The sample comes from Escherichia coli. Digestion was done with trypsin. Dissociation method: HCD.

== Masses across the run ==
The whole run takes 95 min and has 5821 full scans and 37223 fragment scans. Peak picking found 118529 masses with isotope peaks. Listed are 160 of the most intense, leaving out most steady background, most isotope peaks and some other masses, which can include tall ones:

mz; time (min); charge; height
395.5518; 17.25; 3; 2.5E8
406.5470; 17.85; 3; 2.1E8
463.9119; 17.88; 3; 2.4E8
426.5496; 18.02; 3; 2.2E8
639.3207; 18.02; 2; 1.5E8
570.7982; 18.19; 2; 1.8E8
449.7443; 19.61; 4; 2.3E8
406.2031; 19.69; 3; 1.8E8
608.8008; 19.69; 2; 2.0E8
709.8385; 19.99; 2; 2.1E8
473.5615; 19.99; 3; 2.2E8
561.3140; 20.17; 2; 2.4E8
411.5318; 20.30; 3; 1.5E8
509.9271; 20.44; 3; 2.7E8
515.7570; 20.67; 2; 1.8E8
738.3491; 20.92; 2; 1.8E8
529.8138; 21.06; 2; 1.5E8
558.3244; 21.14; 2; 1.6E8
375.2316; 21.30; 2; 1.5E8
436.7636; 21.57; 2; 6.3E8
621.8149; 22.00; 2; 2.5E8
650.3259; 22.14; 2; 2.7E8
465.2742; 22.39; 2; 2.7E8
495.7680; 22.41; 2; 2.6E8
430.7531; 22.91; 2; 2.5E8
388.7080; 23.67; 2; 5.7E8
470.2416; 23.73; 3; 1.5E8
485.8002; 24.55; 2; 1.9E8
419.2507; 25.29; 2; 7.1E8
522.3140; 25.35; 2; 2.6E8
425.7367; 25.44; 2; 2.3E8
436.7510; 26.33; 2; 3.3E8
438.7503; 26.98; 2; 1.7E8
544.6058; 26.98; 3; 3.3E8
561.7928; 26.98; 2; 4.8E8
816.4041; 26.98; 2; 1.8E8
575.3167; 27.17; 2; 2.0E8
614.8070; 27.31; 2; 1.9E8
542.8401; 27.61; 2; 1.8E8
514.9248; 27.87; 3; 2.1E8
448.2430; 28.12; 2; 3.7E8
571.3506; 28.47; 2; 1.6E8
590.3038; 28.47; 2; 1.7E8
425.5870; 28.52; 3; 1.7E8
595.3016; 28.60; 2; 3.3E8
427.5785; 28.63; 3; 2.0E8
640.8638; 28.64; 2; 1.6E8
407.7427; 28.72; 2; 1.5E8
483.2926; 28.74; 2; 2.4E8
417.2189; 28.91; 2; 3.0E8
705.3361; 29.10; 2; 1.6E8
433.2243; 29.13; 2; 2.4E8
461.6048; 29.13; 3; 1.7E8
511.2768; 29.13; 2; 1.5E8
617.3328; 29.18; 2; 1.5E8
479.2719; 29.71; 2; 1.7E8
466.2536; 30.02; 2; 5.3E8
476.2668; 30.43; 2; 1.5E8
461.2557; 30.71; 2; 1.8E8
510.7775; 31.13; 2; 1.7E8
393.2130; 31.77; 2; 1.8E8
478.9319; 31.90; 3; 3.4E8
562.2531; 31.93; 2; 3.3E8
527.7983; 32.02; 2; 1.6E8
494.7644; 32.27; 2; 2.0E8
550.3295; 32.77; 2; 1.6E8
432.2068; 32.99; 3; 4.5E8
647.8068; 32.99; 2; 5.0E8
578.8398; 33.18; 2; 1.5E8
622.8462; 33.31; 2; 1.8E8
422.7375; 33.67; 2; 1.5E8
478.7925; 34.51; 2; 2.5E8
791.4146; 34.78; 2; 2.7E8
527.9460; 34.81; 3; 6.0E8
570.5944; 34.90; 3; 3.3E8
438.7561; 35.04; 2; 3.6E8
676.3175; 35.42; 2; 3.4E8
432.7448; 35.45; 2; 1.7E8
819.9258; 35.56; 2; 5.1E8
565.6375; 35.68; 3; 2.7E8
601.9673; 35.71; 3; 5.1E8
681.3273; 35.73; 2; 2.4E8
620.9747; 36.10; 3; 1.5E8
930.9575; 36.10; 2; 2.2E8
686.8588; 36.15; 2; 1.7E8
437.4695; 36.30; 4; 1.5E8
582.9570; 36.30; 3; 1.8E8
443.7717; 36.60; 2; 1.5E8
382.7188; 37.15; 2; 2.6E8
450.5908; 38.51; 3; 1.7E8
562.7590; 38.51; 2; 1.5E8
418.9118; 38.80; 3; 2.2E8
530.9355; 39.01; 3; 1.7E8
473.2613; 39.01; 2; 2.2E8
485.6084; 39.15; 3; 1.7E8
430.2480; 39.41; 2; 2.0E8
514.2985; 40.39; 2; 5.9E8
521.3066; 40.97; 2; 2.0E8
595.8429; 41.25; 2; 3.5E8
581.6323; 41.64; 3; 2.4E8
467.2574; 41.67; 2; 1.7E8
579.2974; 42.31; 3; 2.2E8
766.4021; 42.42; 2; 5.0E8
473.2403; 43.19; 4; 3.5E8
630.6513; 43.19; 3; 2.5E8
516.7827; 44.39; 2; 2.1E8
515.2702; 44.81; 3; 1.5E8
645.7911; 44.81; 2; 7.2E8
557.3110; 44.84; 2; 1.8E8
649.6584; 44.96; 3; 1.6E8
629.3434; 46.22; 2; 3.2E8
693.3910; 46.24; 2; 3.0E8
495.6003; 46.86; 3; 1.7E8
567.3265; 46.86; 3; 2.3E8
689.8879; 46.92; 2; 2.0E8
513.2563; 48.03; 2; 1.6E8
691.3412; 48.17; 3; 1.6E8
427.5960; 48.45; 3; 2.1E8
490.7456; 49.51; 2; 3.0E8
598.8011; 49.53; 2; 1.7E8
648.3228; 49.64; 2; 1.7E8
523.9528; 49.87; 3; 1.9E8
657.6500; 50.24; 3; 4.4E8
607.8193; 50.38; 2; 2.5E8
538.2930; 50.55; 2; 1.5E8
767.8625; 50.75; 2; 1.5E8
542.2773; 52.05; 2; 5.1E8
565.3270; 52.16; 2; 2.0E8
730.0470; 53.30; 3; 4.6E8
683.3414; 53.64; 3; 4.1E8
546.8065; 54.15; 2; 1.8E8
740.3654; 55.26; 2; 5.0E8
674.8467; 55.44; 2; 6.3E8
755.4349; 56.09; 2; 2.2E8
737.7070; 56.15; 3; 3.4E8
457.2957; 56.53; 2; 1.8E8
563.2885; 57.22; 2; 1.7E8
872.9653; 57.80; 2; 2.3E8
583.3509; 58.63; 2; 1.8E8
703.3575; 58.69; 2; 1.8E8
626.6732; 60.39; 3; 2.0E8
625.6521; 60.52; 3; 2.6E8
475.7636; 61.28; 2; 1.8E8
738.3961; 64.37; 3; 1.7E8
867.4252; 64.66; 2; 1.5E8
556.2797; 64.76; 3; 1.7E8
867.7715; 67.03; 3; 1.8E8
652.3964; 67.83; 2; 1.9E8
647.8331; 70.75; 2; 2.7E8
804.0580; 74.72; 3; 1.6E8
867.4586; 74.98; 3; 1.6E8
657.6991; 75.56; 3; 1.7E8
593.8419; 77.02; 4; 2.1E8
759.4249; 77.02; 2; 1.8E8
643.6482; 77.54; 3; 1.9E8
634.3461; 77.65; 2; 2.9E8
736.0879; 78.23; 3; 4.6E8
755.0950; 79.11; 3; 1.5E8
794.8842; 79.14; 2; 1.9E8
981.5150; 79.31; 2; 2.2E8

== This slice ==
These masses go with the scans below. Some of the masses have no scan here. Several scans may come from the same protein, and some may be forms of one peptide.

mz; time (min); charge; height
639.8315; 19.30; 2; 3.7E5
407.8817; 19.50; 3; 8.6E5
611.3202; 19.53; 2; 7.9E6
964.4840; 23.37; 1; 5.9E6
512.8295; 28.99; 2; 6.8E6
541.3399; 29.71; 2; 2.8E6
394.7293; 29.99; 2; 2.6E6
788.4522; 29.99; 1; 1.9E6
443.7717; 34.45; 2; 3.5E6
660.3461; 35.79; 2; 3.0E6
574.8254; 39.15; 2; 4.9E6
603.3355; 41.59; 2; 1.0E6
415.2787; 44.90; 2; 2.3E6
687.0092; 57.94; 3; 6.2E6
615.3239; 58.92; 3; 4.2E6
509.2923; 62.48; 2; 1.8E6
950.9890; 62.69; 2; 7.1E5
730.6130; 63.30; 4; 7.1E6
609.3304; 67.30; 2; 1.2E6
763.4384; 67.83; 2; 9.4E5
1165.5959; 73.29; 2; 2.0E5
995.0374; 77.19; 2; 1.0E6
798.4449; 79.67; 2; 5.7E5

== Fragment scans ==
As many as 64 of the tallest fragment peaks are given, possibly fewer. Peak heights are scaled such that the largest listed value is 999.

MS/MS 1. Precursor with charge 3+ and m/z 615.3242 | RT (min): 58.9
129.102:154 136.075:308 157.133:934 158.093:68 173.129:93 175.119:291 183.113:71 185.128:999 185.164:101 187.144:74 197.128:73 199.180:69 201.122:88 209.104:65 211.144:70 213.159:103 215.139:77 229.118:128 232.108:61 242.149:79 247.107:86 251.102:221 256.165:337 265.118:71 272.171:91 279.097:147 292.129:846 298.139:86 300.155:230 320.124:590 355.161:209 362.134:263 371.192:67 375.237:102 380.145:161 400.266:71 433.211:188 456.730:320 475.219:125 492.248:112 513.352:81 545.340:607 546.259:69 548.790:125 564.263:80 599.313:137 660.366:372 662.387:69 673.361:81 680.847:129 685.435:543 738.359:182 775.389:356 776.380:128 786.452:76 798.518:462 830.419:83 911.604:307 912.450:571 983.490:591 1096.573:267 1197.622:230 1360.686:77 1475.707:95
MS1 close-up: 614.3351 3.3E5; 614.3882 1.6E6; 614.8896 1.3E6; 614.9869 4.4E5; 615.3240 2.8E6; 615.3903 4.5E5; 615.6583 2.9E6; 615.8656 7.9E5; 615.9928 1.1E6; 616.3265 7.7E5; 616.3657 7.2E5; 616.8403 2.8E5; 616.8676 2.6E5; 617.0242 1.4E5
Leading candidate: IAAIDYTLAHDDGISLR
Estimated confidence: very high
Alternatives: none
Source protein: Phosphoenolpyruvate synthase regulatory protein (ppsR, P0A8A6)
Peak assignments: 136.075 = immonium Y; 157.133 = a2; 158.093 = y1-NH3; 173.129 = int(IS-CO); 175.119 = y1; 183.113 = int(IS-H2O); 185.128 = b2; 187.144 = int(TL-CO); 197.128 = int(TL-H2O); 201.122 = int(IS); 209.104 = int(AH); 215.139 = int(TL); 229.118 = int(ID); 247.107 = int(YT-H2O); 251.102 = int(DY-CO); 256.165 = b3; 265.118 = int(YT); 279.097 = int(DY); 300.155 = int(AID); 362.134 = int(DYT-H2O); 371.192 = int(AAID); 375.237 = y3; 380.145 = int(DYT); 456.730 = y8^2; 492.248 = y9^2; 545.340 = y5; 548.790 = y10^2; 599.313 = y11^2; 660.366 = y6; 680.847 = y12^2; 738.359 = y13^2; 775.389 = y7; 830.419 = y15^2; 912.450 = y8; 983.490 = y9; 1096.573 = y10; 1197.622 = y11; 1360.686 = y12; 1475.707 = y13

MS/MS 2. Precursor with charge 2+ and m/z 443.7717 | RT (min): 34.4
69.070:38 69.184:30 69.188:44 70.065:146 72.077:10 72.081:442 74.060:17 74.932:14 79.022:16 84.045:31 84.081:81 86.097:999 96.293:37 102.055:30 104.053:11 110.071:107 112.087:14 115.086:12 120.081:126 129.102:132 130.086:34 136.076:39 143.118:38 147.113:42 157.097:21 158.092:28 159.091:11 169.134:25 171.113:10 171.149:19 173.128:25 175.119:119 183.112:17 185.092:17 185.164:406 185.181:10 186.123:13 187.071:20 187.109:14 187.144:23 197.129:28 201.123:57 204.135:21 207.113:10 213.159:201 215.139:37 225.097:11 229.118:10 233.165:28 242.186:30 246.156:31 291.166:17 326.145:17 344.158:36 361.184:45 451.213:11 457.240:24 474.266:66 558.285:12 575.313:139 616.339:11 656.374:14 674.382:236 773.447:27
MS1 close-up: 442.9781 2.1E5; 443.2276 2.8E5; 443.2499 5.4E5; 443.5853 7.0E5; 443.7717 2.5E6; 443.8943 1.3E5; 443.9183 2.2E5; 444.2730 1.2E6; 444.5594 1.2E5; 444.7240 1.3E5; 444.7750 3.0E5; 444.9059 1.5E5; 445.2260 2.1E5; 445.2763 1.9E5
Leading candidate: IVVTLGER
Estimated confidence: very high
Alternatives: none
Source protein: 3-dehydroquinate synthase (aroB, Q8X824)
Peak assignments: 72.081 = immonium V; 74.060 = immonium T; 84.045 = immonium E-H2O; 86.097 = immonium L/I; 102.055 = immonium E; 112.087 = immonium R-NH3; 143.118 = int(LG-CO); 158.092 = y1-NH3; 171.113 = int(LG); 173.128 = int(VT-CO); 175.119 = y1; 183.112 = int(VT-H2O); 185.164 = a2; 187.071 = int(GE); 187.144 = int(TL-CO); 197.129 = int(TL-H2O); 201.123 = int(VT); 213.159 = b2; 215.139 = int(TL); 344.158 = y3-NH3; 361.184 = y3; 457.240 = y4-NH3; 474.266 = y4; 558.285 = y5-NH3; 575.313 = y5; 656.374 = y6-H2O; 674.382 = y6; 773.447 = y7

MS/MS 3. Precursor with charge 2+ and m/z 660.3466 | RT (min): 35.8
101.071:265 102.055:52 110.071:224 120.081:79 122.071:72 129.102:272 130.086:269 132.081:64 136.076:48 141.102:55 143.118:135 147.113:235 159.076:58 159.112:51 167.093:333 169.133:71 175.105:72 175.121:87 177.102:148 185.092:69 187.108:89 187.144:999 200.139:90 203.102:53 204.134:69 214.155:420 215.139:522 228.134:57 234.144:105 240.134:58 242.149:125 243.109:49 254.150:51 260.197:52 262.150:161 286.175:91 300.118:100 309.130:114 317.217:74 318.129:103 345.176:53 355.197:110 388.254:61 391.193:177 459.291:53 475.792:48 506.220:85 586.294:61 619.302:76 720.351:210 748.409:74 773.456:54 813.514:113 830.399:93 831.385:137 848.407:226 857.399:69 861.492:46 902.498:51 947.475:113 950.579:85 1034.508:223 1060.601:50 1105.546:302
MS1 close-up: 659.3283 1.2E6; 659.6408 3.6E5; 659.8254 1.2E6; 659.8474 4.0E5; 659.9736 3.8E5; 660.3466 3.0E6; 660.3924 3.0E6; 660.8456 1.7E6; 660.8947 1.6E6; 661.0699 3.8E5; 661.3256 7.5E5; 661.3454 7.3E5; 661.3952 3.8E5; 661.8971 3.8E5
Leading candidate: TLASVQTLDESR
Estimated confidence: very high
Alternatives: none
Source protein: Probable acrylyl-CoA reductase AcuI (acuI, P26646)
Peak assignments: 101.071 = immonium Q; 102.055 = immonium E; 159.076 = int(AS); 159.112 = int(SV-CO); 175.121 = y1; 187.108 = int(SV); 187.144 = a2; 200.139 = int(VQ-CO); 215.139 = b2; 228.134 = int(VQ); 262.150 = y2; 286.175 = b3; 355.197 = b4-H2O; 391.193 = y3; 506.220 = y4; 619.302 = y5; 720.351 = y6; 830.399 = y7-H2O; 831.385 = y7-NH3; 848.407 = y7; 947.475 = y8; 1034.508 = y9; 1105.546 = y10

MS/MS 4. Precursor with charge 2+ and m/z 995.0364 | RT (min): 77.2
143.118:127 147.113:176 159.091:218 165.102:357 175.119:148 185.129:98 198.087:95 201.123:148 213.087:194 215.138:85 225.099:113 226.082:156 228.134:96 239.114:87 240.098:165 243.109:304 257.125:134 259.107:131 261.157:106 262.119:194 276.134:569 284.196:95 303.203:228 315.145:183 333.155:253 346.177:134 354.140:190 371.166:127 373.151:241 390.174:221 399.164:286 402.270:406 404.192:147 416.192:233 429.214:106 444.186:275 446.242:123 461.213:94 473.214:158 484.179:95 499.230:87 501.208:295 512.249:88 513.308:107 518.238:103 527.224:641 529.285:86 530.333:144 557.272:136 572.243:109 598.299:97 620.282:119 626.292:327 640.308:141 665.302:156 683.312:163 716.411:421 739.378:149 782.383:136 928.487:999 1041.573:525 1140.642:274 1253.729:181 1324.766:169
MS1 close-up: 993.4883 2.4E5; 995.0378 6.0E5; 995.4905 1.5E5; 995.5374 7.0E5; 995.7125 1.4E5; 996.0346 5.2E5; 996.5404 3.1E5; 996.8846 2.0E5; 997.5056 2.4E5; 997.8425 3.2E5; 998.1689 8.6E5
Leading candidate: FQQNFALVLPDWQVGVK
Estimated confidence: very high
Alternatives: none
Source protein: dTDP-4-dehydrorhamnose reductase (rfbD, P37760)
Peak assignments: 147.113 = y1; 159.091 = immonium W; 185.129 = int(AL); 213.087 = int(PD); 228.134 = int(QV); 243.109 = int(QN); 257.125 = int(QQ); 259.107 = b2-NH3; 262.119 = int(NF); 276.134 = b2; 284.196 = int(ALV); 303.203 = y3; 315.145 = int(WQ); 333.155 = int(NFA); 371.166 = int(QQN); 390.174 = int(QNF); 399.164 = int(PDW); 402.270 = y4; 404.192 = b3; 446.242 = int(NFAL); 461.213 = int(QNFA); 501.208 = b4-NH3; 512.249 = int(LPDW); 513.308 = y5-NH3; 518.238 = b4; 527.224 = int(PDWQ); 530.333 = y5; 626.292 = int(PDWQV); 665.302 = b5; 683.312 = int(PDWQVG); 716.411 = y6; 928.487 = y8; 1041.573 = y9; 1140.642 = y10; 1253.729 = y11; 1324.766 = y12

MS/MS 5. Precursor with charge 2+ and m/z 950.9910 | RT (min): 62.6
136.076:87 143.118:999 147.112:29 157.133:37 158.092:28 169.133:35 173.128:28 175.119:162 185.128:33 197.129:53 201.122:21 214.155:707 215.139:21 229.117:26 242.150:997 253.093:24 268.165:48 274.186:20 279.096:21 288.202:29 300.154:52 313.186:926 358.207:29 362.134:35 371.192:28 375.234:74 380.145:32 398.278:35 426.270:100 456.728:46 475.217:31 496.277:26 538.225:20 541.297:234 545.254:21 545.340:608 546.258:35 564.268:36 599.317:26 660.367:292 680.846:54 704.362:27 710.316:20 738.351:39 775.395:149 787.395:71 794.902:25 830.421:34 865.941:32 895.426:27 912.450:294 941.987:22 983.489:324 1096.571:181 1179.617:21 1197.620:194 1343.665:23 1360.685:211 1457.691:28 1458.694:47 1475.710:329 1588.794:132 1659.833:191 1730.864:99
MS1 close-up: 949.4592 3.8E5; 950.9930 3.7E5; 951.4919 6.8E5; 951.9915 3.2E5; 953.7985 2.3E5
Against scan 1, this peptide measures about 57.02 Da heavier. Recurring here: scan 1's y9, y10, y11, y11^2, y12, y12^2, y13 and y15^2. Shifted by that mass: scan 1's b2 to 242.150, b3 to 313.186.
Leading candidate: [Carbamidomethyl]-IAAIDYTLAHDDGISLR
Estimated confidence: high
Alternatives: none
Source protein: Phosphoenolpyruvate synthase regulatory protein (ppsR, P0A8A6)
Peak assignments: 136.076 = immonium Y; 143.118 = a1; 157.133 = int(AI-CO); 158.092 = y1-NH3; 173.128 = int(IS-CO); 175.119 = y1; 185.128 = int(AI); 197.129 = int(TL-H2O); 201.122 = int(IS); 214.155 = a2; 215.139 = int(TL); 229.117 = int(ID); 242.150 = b2; 253.093 = int(HD); 279.096 = int(DY); 288.202 = y2; 300.154 = int(AID); 313.186 = b3; 358.207 = y3-NH3; 362.134 = int(DYT-H2O); 371.192 = int(AAID); 375.234 = y3; 380.145 = int(DYT); 398.278 = a4; 426.270 = b4; 456.728 = y8^2; 541.297 = b5; 545.340 = y5; 599.317 = y11^2; 660.367 = y6; 680.846 = y12^2; 704.362 = b6; 775.395 = y7; 787.395 = b7-H2O; 794.902 = y14^2; 830.421 = y15^2; 865.941 = y16^2; 895.426 = y8-NH3; 912.450 = y8; 941.987 = precursor-H2O^2; 983.489 = y9; 1096.571 = y10; 1179.617 = y11-H2O; 1197.620 = y11; 1343.665 = y12-NH3; 1360.685 = y12; 1457.691 = y13-H2O; 1458.694 = y13-NH3; 1475.710 = y13; 1588.794 = y14; 1659.833 = y15; 1730.864 = y16

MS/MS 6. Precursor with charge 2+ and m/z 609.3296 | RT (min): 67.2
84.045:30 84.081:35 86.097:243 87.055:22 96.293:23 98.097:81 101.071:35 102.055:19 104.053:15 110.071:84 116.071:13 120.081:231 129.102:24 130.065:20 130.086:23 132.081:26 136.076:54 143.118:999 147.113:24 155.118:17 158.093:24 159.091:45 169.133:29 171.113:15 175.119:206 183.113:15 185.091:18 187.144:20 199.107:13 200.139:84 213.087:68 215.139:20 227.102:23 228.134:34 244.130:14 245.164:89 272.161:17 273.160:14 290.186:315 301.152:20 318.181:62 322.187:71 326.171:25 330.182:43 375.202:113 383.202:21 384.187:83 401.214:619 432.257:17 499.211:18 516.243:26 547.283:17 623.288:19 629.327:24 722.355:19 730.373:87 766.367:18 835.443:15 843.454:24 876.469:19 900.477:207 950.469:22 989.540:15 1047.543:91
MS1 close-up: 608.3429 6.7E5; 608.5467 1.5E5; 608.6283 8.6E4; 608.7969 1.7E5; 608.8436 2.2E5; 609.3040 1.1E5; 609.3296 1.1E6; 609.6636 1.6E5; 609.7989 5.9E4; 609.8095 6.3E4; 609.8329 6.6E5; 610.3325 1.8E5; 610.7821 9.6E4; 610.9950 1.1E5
Leading candidate: [Carbamidomethyl]-LFGLTIDPER
Estimated confidence: high
Alternatives: none
Source protein: Phosphoenolpyruvate synthase regulatory protein (ppsR, P0A8A6)
Peak assignments: 84.045 = immonium E-H2O; 86.097 = immonium L/I; 102.055 = immonium E; 120.081 = immonium F; 143.118 = a1; 158.093 = y1-NH3; 171.113 = b1; 175.119 = y1; 185.091 = int(DP-CO); 187.144 = int(LT-CO); 199.107 = int(PE-CO); 213.087 = int(DP); 215.139 = int(LT); 227.102 = int(PE); 272.161 = int(GLT); 290.186 = a2; 318.181 = b2; 326.171 = int(IDP); 375.202 = b3; 383.202 = y3-H2O; 384.187 = y3-NH3; 401.214 = y3; 499.211 = y4-NH3; 516.243 = y4; 629.327 = y5; 730.373 = y6; 843.454 = y7; 900.477 = y8; 1047.543 = y9

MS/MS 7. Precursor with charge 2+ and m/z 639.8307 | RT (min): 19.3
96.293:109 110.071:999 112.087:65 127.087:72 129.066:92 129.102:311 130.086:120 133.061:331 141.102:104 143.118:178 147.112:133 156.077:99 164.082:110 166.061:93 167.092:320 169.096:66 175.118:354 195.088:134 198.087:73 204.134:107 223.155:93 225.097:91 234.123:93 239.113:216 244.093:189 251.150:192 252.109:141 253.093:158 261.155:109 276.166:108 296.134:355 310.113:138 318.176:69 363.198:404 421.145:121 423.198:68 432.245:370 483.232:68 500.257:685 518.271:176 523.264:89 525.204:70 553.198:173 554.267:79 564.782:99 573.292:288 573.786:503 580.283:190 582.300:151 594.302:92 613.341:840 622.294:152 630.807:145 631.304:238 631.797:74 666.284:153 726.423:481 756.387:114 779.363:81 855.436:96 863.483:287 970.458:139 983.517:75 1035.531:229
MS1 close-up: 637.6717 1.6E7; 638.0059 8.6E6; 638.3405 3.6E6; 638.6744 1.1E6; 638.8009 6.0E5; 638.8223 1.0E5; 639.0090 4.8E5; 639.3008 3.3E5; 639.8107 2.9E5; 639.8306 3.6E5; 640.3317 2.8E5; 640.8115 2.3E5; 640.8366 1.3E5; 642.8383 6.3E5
Leading candidate: no reliable match

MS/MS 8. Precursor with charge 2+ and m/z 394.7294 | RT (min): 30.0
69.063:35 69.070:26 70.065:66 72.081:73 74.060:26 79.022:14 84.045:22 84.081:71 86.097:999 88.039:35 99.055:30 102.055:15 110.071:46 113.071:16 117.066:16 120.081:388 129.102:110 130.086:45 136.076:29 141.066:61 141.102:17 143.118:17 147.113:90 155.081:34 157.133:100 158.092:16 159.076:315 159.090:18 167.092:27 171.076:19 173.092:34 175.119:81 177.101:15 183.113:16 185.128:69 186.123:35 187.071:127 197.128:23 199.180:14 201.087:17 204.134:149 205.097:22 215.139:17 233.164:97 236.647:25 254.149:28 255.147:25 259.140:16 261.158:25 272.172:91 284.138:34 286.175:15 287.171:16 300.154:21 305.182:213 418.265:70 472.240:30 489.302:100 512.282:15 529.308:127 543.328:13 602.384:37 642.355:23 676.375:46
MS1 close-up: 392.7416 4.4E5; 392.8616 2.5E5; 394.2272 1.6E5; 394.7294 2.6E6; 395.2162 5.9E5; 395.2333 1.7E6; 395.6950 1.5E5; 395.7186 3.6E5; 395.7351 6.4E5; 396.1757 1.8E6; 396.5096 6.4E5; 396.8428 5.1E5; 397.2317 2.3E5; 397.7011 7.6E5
Leading candidate: DALAITGK
Estimated confidence: very high
Alternatives: none
Source protein: Probable acrylyl-CoA reductase AcuI (acuI, P26646)
Peak assignments: 74.060 = immonium T; 84.081 = immonium K-NH3; 86.097 = immonium L/I; 88.039 = a1; 129.102 = y1-H2O; 130.086 = y1-NH3; 147.113 = y1; 157.133 = int(AL-CO); 159.076 = a2; 185.128 = int(AL); 186.123 = y2-H2O; 187.071 = b2; 197.128 = int(IT-H2O); 204.134 = y2; 215.139 = int(IT); 286.175 = int(AIT); 287.171 = y3-H2O; 300.154 = b3; 305.182 = y3; 418.265 = y4; 489.302 = y5; 602.384 = y6

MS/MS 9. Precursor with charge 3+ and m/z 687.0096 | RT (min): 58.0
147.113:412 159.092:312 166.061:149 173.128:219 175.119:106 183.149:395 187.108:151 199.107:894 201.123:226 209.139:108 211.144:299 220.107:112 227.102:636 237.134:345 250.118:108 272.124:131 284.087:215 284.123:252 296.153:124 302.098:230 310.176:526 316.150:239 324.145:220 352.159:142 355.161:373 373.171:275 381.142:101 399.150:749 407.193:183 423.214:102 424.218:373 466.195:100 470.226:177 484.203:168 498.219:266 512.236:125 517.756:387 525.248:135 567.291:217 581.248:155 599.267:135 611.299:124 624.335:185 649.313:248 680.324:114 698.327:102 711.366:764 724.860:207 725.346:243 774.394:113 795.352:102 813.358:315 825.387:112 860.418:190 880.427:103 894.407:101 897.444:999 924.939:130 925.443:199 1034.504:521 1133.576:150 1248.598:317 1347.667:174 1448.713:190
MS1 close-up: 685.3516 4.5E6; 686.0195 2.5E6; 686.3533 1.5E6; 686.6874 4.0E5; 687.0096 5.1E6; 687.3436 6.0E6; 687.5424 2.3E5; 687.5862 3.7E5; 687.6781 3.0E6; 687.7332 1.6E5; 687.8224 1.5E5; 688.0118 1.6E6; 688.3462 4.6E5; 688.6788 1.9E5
Leading candidate: LPEGDVTVDVHWSSLNYK
Estimated confidence: very high
Alternatives: none
Source protein: Probable acrylyl-CoA reductase AcuI (acuI, P26646)
Peak assignments: 147.113 = y1; 159.092 = immonium W; 173.128 = int(VT-CO); 183.149 = a2; 199.107 = int(PE-CO); 201.123 = int(VT); 209.139 = int(VH-CO); 211.144 = b2; 227.102 = int(PE); 237.134 = int(VH); 272.124 = int(GDV); 284.087 = int(EGD-H2O); 284.123 = int(PEG); 296.153 = int(HW-CO); 302.098 = int(EGD); 310.176 = y2; 316.150 = int(DVT); 324.145 = int(HW); 352.159 = int(DVH); 373.171 = int(GDVT); 399.150 = int(PEGD); 407.193 = y3-NH3; 423.214 = int(VHW); 424.218 = y3; 498.219 = int(PEGDV); 512.236 = b5; 517.756 = y8^2; 567.291 = y9^2; 599.267 = int(PEGDVT); 611.299 = b6; 624.335 = y5; 649.313 = y17^3; 711.366 = y6; 724.860 = y12^2; 774.394 = y13^2; 860.418 = y15^2; 897.444 = y7; 924.939 = y16^2; 925.443 = y16^2 M+1; 1034.504 = y8; 1133.576 = y9; 1248.598 = y10; 1347.667 = y11; 1448.713 = y12

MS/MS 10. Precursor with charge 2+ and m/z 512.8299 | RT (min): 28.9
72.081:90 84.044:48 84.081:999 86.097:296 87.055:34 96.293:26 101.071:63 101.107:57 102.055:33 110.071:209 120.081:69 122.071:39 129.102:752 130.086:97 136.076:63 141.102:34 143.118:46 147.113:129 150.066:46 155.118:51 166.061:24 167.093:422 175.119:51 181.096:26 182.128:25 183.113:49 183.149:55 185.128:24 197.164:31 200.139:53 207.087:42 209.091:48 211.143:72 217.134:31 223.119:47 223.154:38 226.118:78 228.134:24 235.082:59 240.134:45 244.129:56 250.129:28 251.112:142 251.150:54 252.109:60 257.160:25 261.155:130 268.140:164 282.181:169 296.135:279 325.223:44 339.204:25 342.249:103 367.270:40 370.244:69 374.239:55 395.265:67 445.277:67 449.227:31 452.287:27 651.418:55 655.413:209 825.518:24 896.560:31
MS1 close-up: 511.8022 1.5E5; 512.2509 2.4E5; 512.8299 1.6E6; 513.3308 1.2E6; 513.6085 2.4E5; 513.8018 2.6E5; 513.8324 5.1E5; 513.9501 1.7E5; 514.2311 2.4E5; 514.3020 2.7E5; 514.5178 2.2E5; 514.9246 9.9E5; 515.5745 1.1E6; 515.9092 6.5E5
Leading candidate: KAGIPLALNK
Estimated confidence: very high
Alternatives: none
Source protein: dTDP-4-dehydrorhamnose reductase (rfbD, P37760)
Peak assignments: 84.081 = immonium K-NH3; 86.097 = immonium L/I; 87.055 = immonium N; 101.107 = a1; 129.102 = y1-H2O; 130.086 = y1-NH3; 147.113 = y1; 182.128 = b2-H2O; 183.113 = b2-NH3; 200.139 = b2; 240.134 = b3-NH3; 244.129 = y2-NH3; 257.160 = b3; 261.155 = y2; 282.181 = b6-NH3^2; 339.204 = int(AGIP); 342.249 = a4; 370.244 = b4; 374.239 = y3; 395.265 = int(IPLA); 445.277 = y4; 651.418 = b7; 655.413 = y6; 825.518 = y8; 896.560 = y9

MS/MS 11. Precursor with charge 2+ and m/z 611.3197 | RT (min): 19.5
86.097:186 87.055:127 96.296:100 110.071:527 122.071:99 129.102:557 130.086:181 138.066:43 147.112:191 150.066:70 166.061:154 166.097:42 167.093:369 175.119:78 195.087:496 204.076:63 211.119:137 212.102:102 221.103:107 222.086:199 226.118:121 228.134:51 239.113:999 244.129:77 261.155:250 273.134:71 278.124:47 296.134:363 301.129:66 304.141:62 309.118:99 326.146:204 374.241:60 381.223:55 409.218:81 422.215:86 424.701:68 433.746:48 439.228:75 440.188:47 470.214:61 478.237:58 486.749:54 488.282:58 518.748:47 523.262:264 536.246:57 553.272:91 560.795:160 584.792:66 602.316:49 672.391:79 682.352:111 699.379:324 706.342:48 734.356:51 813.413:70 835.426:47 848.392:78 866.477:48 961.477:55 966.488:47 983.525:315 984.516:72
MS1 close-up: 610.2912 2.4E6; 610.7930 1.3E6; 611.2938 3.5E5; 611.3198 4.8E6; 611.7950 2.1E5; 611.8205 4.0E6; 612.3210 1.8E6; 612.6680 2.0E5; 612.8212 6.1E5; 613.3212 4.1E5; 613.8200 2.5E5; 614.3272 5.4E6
Leading candidate: THGLNPNNLNK
Estimated confidence: very high
Alternatives: none
Source protein: Phosphoenolpyruvate synthase regulatory protein (ppsR, P0A8A6)
Peak assignments: 86.097 = immonium L/I; 87.055 = immonium N; 110.071 = immonium H; 129.102 = y1-H2O; 130.086 = y1-NH3; 147.112 = y1; 167.093 = int(HG-CO); 195.087 = int(HG); 211.119 = a2; 212.102 = int(NP); 221.103 = b2-H2O; 228.134 = int(LN); 239.113 = b2; 244.129 = y2-NH3; 261.155 = y2; 278.124 = b3-H2O; 296.134 = b3; 326.146 = int(NPN); 374.241 = y3; 381.223 = a4; 409.218 = b4; 422.215 = int(HGLN); 424.701 = b8^2; 439.228 = int(LNPN); 440.188 = int(NPNN); 488.282 = y4; 523.262 = b5; 553.272 = int(PNNLN); 560.795 = y10^2; 682.352 = y6-NH3; 699.379 = y6; 734.356 = b7; 813.413 = y7; 848.392 = b8; 961.477 = b9; 983.525 = y9

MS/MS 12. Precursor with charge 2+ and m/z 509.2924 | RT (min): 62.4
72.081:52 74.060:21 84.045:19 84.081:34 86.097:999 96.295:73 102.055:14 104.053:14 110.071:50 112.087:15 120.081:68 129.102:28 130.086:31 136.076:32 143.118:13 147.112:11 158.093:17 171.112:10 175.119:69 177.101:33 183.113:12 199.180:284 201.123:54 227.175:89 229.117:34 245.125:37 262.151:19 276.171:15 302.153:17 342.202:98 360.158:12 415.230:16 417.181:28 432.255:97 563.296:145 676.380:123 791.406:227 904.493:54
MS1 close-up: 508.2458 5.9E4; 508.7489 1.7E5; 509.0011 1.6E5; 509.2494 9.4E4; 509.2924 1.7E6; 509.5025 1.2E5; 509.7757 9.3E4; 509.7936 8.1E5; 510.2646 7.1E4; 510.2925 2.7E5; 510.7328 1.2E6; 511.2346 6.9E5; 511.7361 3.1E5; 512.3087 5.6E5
Leading candidate: ILDIMGLSR
Estimated confidence: very high
Alternatives: none
Source protein: Phosphoenolpyruvate synthase regulatory protein (ppsR, P0A8A6)
Peak assignments: 86.097 = immonium L/I; 104.053 = immonium M; 112.087 = immonium R-NH3; 143.118 = int(GL-CO); 158.093 = y1-NH3; 171.112 = int(GL); 175.119 = y1; 183.113 = int(LS-H2O); 199.180 = a2; 201.123 = int(LS); 227.175 = b2; 229.117 = int(LD); 245.125 = y2-NH3; 262.151 = y2; 302.153 = int(IMG); 342.202 = b3; 360.158 = int(DIM); 415.230 = y4-NH3; 417.181 = int(DIMG); 432.255 = y4; 563.296 = y5; 676.380 = y6; 791.406 = y7; 904.493 = y8

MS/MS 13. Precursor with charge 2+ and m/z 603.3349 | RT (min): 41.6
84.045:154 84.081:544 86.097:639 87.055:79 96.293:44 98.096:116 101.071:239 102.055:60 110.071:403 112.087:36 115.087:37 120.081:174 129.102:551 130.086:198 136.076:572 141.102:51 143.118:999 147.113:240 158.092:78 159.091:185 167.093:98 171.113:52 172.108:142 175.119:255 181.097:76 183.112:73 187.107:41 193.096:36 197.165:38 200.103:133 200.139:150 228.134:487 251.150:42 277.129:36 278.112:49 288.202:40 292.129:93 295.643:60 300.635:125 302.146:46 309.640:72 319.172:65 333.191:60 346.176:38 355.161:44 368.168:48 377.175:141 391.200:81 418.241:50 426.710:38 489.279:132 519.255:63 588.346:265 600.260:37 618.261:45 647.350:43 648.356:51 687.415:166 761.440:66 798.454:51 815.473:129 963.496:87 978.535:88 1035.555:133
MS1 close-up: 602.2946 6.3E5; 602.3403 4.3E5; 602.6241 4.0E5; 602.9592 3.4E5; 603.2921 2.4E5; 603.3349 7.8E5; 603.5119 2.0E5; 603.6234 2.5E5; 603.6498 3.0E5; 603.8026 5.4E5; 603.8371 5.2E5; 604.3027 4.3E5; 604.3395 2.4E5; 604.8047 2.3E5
Leading candidate: [Carbamidomethyl]-LGYQVVAVSGR
Estimated confidence: high
Alternatives: none
Source protein: Probable acrylyl-CoA reductase AcuI (acuI, P26646)
Peak assignments: 84.045 = immonium Q-NH3; 86.097 = immonium L/I; 101.071 = immonium Q; 112.087 = immonium R-NH3; 136.076 = immonium Y; 143.118 = a1; 158.092 = y1-NH3; 171.113 = b1; 175.119 = y1; 187.107 = int(VS); 200.139 = a2; 228.134 = b2; 292.129 = int(YQ); 302.146 = y3-NH3; 319.172 = y3; 391.200 = b3; 418.241 = y4; 489.279 = y5; 519.255 = b4; 588.346 = y6; 687.415 = y7; 798.454 = y8-NH3; 815.473 = y8; 978.535 = y9; 1035.555 = y10

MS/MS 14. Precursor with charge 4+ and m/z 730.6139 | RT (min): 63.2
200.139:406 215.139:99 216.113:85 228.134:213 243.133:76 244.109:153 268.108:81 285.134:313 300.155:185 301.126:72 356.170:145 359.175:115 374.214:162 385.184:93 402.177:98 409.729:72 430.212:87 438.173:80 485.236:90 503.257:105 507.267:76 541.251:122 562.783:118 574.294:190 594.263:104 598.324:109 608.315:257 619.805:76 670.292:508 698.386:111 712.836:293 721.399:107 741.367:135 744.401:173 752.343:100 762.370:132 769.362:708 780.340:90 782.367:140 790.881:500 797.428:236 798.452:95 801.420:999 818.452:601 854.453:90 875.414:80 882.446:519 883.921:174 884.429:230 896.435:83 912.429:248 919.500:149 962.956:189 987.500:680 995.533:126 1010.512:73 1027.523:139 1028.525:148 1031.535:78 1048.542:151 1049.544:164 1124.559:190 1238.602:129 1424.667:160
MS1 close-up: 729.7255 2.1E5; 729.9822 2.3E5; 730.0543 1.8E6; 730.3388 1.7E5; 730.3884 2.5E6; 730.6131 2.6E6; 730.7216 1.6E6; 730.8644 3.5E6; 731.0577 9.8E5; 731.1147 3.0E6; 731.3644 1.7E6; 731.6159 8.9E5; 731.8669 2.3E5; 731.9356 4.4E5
Leading candidate: FHAGQEVLLTGWGVGENHWGGLAEQAR
Estimated confidence: very high
Alternatives: none
Source protein: Probable acrylyl-CoA reductase AcuI (acuI, P26646)
Peak assignments: 215.139 = int(LT); 216.113 = int(GW-CO); 228.134 = int(GGL); 244.109 = int(GW); 285.134 = b2; 356.170 = b3; 374.214 = y3; 385.184 = b7^2; 402.177 = int(TGWG); 438.173 = int(GENH); 503.257 = y4; 541.251 = b5; 562.783 = y10^2; 574.294 = y5; 619.805 = y11^2; 670.292 = b6; 712.836 = y13^2; 741.367 = a7; 744.401 = y7; 752.343 = b7-NH3; 762.370 = y14^2; 769.362 = b7; 782.367 = y15-NH3^2; 790.881 = y15^2; 801.420 = y8; 854.453 = a8; 875.414 = y16-NH3^2; 882.446 = b8; 883.921 = y16^2; 884.429 = y16^2 M+1; 912.429 = y17^2; 962.956 = y18^2; 987.500 = y9; 995.533 = b9; 1124.559 = y10; 1238.602 = y11; 1424.667 = y13

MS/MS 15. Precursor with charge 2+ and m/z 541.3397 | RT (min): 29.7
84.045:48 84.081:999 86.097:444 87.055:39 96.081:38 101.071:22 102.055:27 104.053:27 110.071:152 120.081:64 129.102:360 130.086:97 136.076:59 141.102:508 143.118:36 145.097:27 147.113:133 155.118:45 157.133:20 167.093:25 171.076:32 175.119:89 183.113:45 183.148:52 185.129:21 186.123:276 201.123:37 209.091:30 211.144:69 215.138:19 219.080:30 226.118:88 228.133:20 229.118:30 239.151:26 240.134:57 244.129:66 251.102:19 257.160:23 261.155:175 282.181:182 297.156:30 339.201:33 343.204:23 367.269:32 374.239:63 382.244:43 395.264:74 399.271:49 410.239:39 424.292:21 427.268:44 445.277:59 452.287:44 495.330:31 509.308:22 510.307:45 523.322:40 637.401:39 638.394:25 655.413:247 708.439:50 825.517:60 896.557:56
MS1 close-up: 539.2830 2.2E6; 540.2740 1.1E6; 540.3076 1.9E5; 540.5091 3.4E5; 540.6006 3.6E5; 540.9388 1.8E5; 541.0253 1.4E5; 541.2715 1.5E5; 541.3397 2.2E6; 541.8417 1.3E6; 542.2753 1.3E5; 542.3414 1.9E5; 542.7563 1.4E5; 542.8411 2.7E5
Relative to scan 10, this peptide measures about 57.02 Da heavier. Recurring here: that scan's y1, y2, y3, y4, y6, y8 and y9. Shifted by that mass: that scan's b2 to 257.160, b4 to 427.268, b7 to 708.439.
Leading candidate: [Carbamidomethyl]-KAGIPLALNK
Estimated confidence: moderate
Alternatives: K[Carbamidomethyl]AGIPLALNK - very low
Localization is not certain.
Source protein: dTDP-4-dehydrorhamnose reductase (rfbD, P37760)
Peak assignments under the best match: 84.081 = immonium K-NH3; 86.097 = immonium L/I; 87.055 = immonium N; 129.102 = y1-H2O; 130.086 = y1-NH3; 147.113 = y1; 186.123 = b1; 239.151 = b2-H2O; 240.134 = b2-NH3; 244.129 = y2-NH3; 257.160 = b2; 261.155 = y2; 282.181 = int(PLA); 297.156 = b3-NH3; 339.201 = int(AGIP); 374.239 = y3; 395.264 = int(IPLA); 399.271 = a4; 410.239 = b4-NH3; 427.268 = b4; 445.277 = y4; 509.308 = int(PLALN); 637.401 = b6; 655.413 = y6; 708.439 = b7; 825.517 = y8; 896.557 = y9

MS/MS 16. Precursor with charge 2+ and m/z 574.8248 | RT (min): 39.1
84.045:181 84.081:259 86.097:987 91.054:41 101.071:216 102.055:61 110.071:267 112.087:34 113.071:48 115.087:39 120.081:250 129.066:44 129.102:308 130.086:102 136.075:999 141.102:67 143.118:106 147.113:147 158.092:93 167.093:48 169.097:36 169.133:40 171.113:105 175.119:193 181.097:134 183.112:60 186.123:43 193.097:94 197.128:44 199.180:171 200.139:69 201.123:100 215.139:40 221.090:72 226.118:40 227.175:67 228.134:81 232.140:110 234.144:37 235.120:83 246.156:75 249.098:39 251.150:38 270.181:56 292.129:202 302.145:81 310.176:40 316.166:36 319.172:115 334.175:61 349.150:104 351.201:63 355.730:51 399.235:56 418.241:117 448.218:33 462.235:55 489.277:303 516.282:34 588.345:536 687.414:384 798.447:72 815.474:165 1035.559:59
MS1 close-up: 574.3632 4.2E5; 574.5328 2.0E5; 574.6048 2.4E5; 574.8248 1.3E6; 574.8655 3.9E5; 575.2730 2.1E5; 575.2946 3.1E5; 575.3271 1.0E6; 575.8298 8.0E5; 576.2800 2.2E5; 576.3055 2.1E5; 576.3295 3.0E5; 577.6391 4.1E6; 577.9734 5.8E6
Compared with scan 13, the neutral mass is about 57.02 Da lighter. Shared peaks include scan 13's y1, y3, y4, y5, y6, y7, y8 and y10. Shifted by that mass: scan 13's b2 to 171.113, b3 to 334.175, b4 to 462.235.
Leading candidate: LGYQVVAVSGR
Estimated confidence: very high
Alternatives: none
Source protein: Probable acrylyl-CoA reductase AcuI (acuI, P26646)
Peak assignments: 84.045 = immonium Q-NH3; 86.097 = immonium L/I; 101.071 = immonium Q; 112.087 = immonium R-NH3; 136.075 = immonium Y; 143.118 = a2; 158.092 = y1-NH3; 171.113 = b2; 175.119 = y1; 193.097 = int(GY-CO); 200.139 = int(QV-CO); 221.090 = int(GY); 228.134 = int(QV); 232.140 = y2; 270.181 = int(VVA); 292.129 = int(YQ); 302.145 = y3-NH3; 316.166 = b3-H2O; 319.172 = y3; 334.175 = b3; 349.150 = int(GYQ); 399.235 = y8-H2O^2; 418.241 = y4; 448.218 = int(GYQV); 462.235 = b4; 489.277 = y5; 588.345 = y6; 687.414 = y7; 798.447 = y8-NH3; 815.474 = y8; 1035.559 = y10

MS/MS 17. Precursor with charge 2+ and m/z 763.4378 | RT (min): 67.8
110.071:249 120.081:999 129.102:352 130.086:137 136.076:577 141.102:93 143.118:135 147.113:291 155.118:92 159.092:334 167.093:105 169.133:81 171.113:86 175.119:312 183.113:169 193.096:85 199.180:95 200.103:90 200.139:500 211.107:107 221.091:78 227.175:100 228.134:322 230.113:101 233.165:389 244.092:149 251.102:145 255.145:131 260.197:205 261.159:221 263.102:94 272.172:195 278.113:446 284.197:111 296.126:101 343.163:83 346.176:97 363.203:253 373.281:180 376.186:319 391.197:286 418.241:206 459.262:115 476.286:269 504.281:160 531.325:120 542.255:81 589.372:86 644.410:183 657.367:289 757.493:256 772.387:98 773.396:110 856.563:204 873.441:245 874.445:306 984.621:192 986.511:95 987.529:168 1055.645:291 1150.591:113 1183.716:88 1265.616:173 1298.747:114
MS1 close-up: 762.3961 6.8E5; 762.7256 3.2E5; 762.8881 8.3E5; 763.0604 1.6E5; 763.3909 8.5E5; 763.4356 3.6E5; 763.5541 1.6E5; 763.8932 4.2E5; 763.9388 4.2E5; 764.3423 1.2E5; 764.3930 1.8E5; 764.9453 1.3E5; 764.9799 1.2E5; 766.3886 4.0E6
Leading candidate: NLDQAQVILLGVSR
Estimated confidence: very high
Alternatives: none
Source protein: Phosphoenolpyruvate synthase regulatory protein (ppsR, P0A8A6)
Peak assignments: 175.119 = y1; 200.139 = a2; 211.107 = b2-NH3; 228.134 = b2; 284.197 = int(LLG); 343.163 = b3; 418.241 = y4; 531.325 = y5; 542.255 = b5; 644.410 = y6; 757.493 = y7; 856.563 = y8; 984.621 = y9; 1183.716 = y11; 1298.747 = y12

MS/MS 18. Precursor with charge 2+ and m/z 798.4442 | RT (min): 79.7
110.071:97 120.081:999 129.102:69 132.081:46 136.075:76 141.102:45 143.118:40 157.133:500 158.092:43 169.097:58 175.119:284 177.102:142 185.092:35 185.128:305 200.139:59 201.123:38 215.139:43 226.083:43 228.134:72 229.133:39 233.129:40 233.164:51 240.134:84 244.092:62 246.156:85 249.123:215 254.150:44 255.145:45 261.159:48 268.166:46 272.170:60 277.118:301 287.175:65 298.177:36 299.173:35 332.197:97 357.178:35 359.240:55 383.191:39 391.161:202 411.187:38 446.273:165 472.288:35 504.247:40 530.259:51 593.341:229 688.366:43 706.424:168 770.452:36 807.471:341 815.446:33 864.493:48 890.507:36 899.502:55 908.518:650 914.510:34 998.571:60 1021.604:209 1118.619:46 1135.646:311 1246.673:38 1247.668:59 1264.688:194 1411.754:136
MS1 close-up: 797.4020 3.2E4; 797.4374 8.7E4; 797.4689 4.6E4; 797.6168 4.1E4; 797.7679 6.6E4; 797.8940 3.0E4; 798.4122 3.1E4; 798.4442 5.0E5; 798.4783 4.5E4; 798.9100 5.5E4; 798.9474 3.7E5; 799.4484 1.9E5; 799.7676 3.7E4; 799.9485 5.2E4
Leading candidate: AIFENLTTLFSLAR
Estimated confidence: very high
Alternatives: none
Source protein: Diguanylate cyclase DgcP (dgcP, P76245)
Peak assignments: 120.081 = immonium F; 157.133 = a2; 158.092 = y1-NH3; 175.119 = y1; 185.128 = b2; 200.139 = int(NL-CO); 201.123 = int(SL); 215.139 = int(LT); 226.083 = int(EN-H2O); 228.134 = int(NL); 233.164 = int(IF-CO); 244.092 = int(EN); 246.156 = y2; 249.123 = int(FE-CO); 261.159 = int(IF); 277.118 = int(FE); 332.197 = b3; 357.178 = int(ENL); 359.240 = y3; 391.161 = int(FEN); 446.273 = y4; 504.247 = int(IFEN); 593.341 = y5; 688.366 = b6; 706.424 = y6; 807.471 = y7; 890.507 = y8-H2O; 908.518 = y8; 1021.604 = y9; 1118.619 = y10-NH3; 1135.646 = y10; 1246.673 = y11-H2O; 1247.668 = y11-NH3; 1264.688 = y11; 1411.754 = y12

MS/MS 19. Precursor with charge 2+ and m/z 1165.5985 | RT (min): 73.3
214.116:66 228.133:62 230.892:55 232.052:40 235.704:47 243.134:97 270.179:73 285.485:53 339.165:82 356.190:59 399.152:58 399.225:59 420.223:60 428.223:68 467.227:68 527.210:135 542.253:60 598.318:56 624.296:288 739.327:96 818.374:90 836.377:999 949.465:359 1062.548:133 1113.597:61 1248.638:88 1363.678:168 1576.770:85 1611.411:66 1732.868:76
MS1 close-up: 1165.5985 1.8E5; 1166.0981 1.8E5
Leading candidate: GVLEQAGVNVDSVILPDGEQYK
Estimated confidence: very high
Alternatives: none
Source protein: 3-dehydroquinate synthase (aroB, Q8X824)
Peak assignments: 214.116 = int(VN); 228.133 = int(AGV); 243.134 = int(LE); 270.179 = b3; 356.190 = int(QAGV); 399.152 = int(PDGE); 399.225 = b4; 420.223 = y3-H2O; 527.210 = int(PDGEQ); 598.318 = b6; 624.296 = y5; 739.327 = y6; 818.374 = y7-H2O; 836.377 = y7; 949.465 = y8; 1062.548 = y9; 1248.638 = y11; 1363.678 = y12; 1576.770 = y14; 1732.868 = y16

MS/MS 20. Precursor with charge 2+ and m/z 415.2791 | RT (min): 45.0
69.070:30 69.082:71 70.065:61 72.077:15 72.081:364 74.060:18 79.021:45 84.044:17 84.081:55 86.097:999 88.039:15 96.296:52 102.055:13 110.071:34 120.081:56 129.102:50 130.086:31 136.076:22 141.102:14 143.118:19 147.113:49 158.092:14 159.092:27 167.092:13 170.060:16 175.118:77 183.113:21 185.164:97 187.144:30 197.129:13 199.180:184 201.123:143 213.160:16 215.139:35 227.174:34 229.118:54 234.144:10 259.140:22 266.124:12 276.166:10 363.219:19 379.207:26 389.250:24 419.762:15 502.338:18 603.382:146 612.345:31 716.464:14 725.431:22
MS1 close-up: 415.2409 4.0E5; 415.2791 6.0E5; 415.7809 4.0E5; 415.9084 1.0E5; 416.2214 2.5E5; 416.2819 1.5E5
Leading candidate: IITLLTR
Estimated confidence: high
Alternatives: none
Source protein: 3-dehydroquinate synthase (aroB, Q8X824) (or a close relative)
Peak assignments: 74.060 = immonium T; 86.097 = immonium L/I; 158.092 = y1-NH3; 175.118 = y1; 187.144 = int(IT-CO); 197.129 = int(IT-H2O); 199.180 = a2; 215.139 = int(IT); 227.174 = b2; 259.140 = y2-NH3; 276.166 = y2; 389.250 = y3; 502.338 = y4; 603.382 = y5; 716.464 = y6

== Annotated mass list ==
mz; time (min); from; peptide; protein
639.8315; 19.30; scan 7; no label; -
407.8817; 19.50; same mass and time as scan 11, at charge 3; THGLNPNNLNK; ppsR
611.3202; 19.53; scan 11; THGLNPNNLNK; ppsR
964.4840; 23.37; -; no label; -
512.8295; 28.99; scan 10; KAGIPLALNK; rfbD
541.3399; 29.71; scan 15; [Carbamidomethyl]-KAGIPLALNK (site uncertain); rfbD
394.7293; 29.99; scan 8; DALAITGK; acuI
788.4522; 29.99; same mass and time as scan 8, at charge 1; DALAITGK; acuI
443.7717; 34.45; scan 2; IVVTLGER; aroB
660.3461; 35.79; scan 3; TLASVQTLDESR; acuI
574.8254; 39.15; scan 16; LGYQVVAVSGR; acuI
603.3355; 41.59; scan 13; [Carbamidomethyl]-LGYQVVAVSGR; acuI
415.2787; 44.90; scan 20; IITLLTR; aroB (or a close relative)
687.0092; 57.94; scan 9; LPEGDVTVDVHWSSLNYK; acuI
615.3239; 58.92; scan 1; IAAIDYTLAHDDGISLR; ppsR
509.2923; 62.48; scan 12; ILDIMGLSR; ppsR
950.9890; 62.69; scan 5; [Carbamidomethyl]-IAAIDYTLAHDDGISLR; ppsR
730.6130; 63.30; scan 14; FHAGQEVLLTGWGVGENHWGGLAEQAR; acuI
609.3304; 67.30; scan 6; [Carbamidomethyl]-LFGLTIDPER; ppsR
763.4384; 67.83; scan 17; NLDQAQVILLGVSR; ppsR
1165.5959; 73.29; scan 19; GVLEQAGVNVDSVILPDGEQYK; aroB
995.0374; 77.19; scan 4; FQQNFALVLPDWQVGVK; rfbD
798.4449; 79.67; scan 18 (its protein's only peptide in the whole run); AIFENLTTLFSLAR; dgcP (rests on one peptide)

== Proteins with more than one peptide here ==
- Scans 1, 5, 6, 11, 12 and 17: 5 peptides of Phosphoenolpyruvate synthase regulatory protein (ppsR, P0A8A6). These scans cover residues 115-125, 130-160, 204-213 and 266-274 of its 277 residues.
- Scans 2, 19 and 20: 3 peptides of 3-dehydroquinate synthase (aroB, Q8X824). These scans cover residues 4-11, 55-76 and 293-299 of its 362 residues. 1 of the peptides could also come from a close relative.
- Scans 3, 8, 9, 13, 14 and 16: 5 peptides of Probable acrylyl-CoA reductase AcuI (acuI, P26646). These scans cover residues 13-50, 77-103 and 170-180 of its 324 residues.
- Scans 4, 10 and 15: 2 peptides of dTDP-4-dehydrorhamnose reductase (rfbD, P37760). These scans cover residues 236-245 and 271-287 of its 299 residues.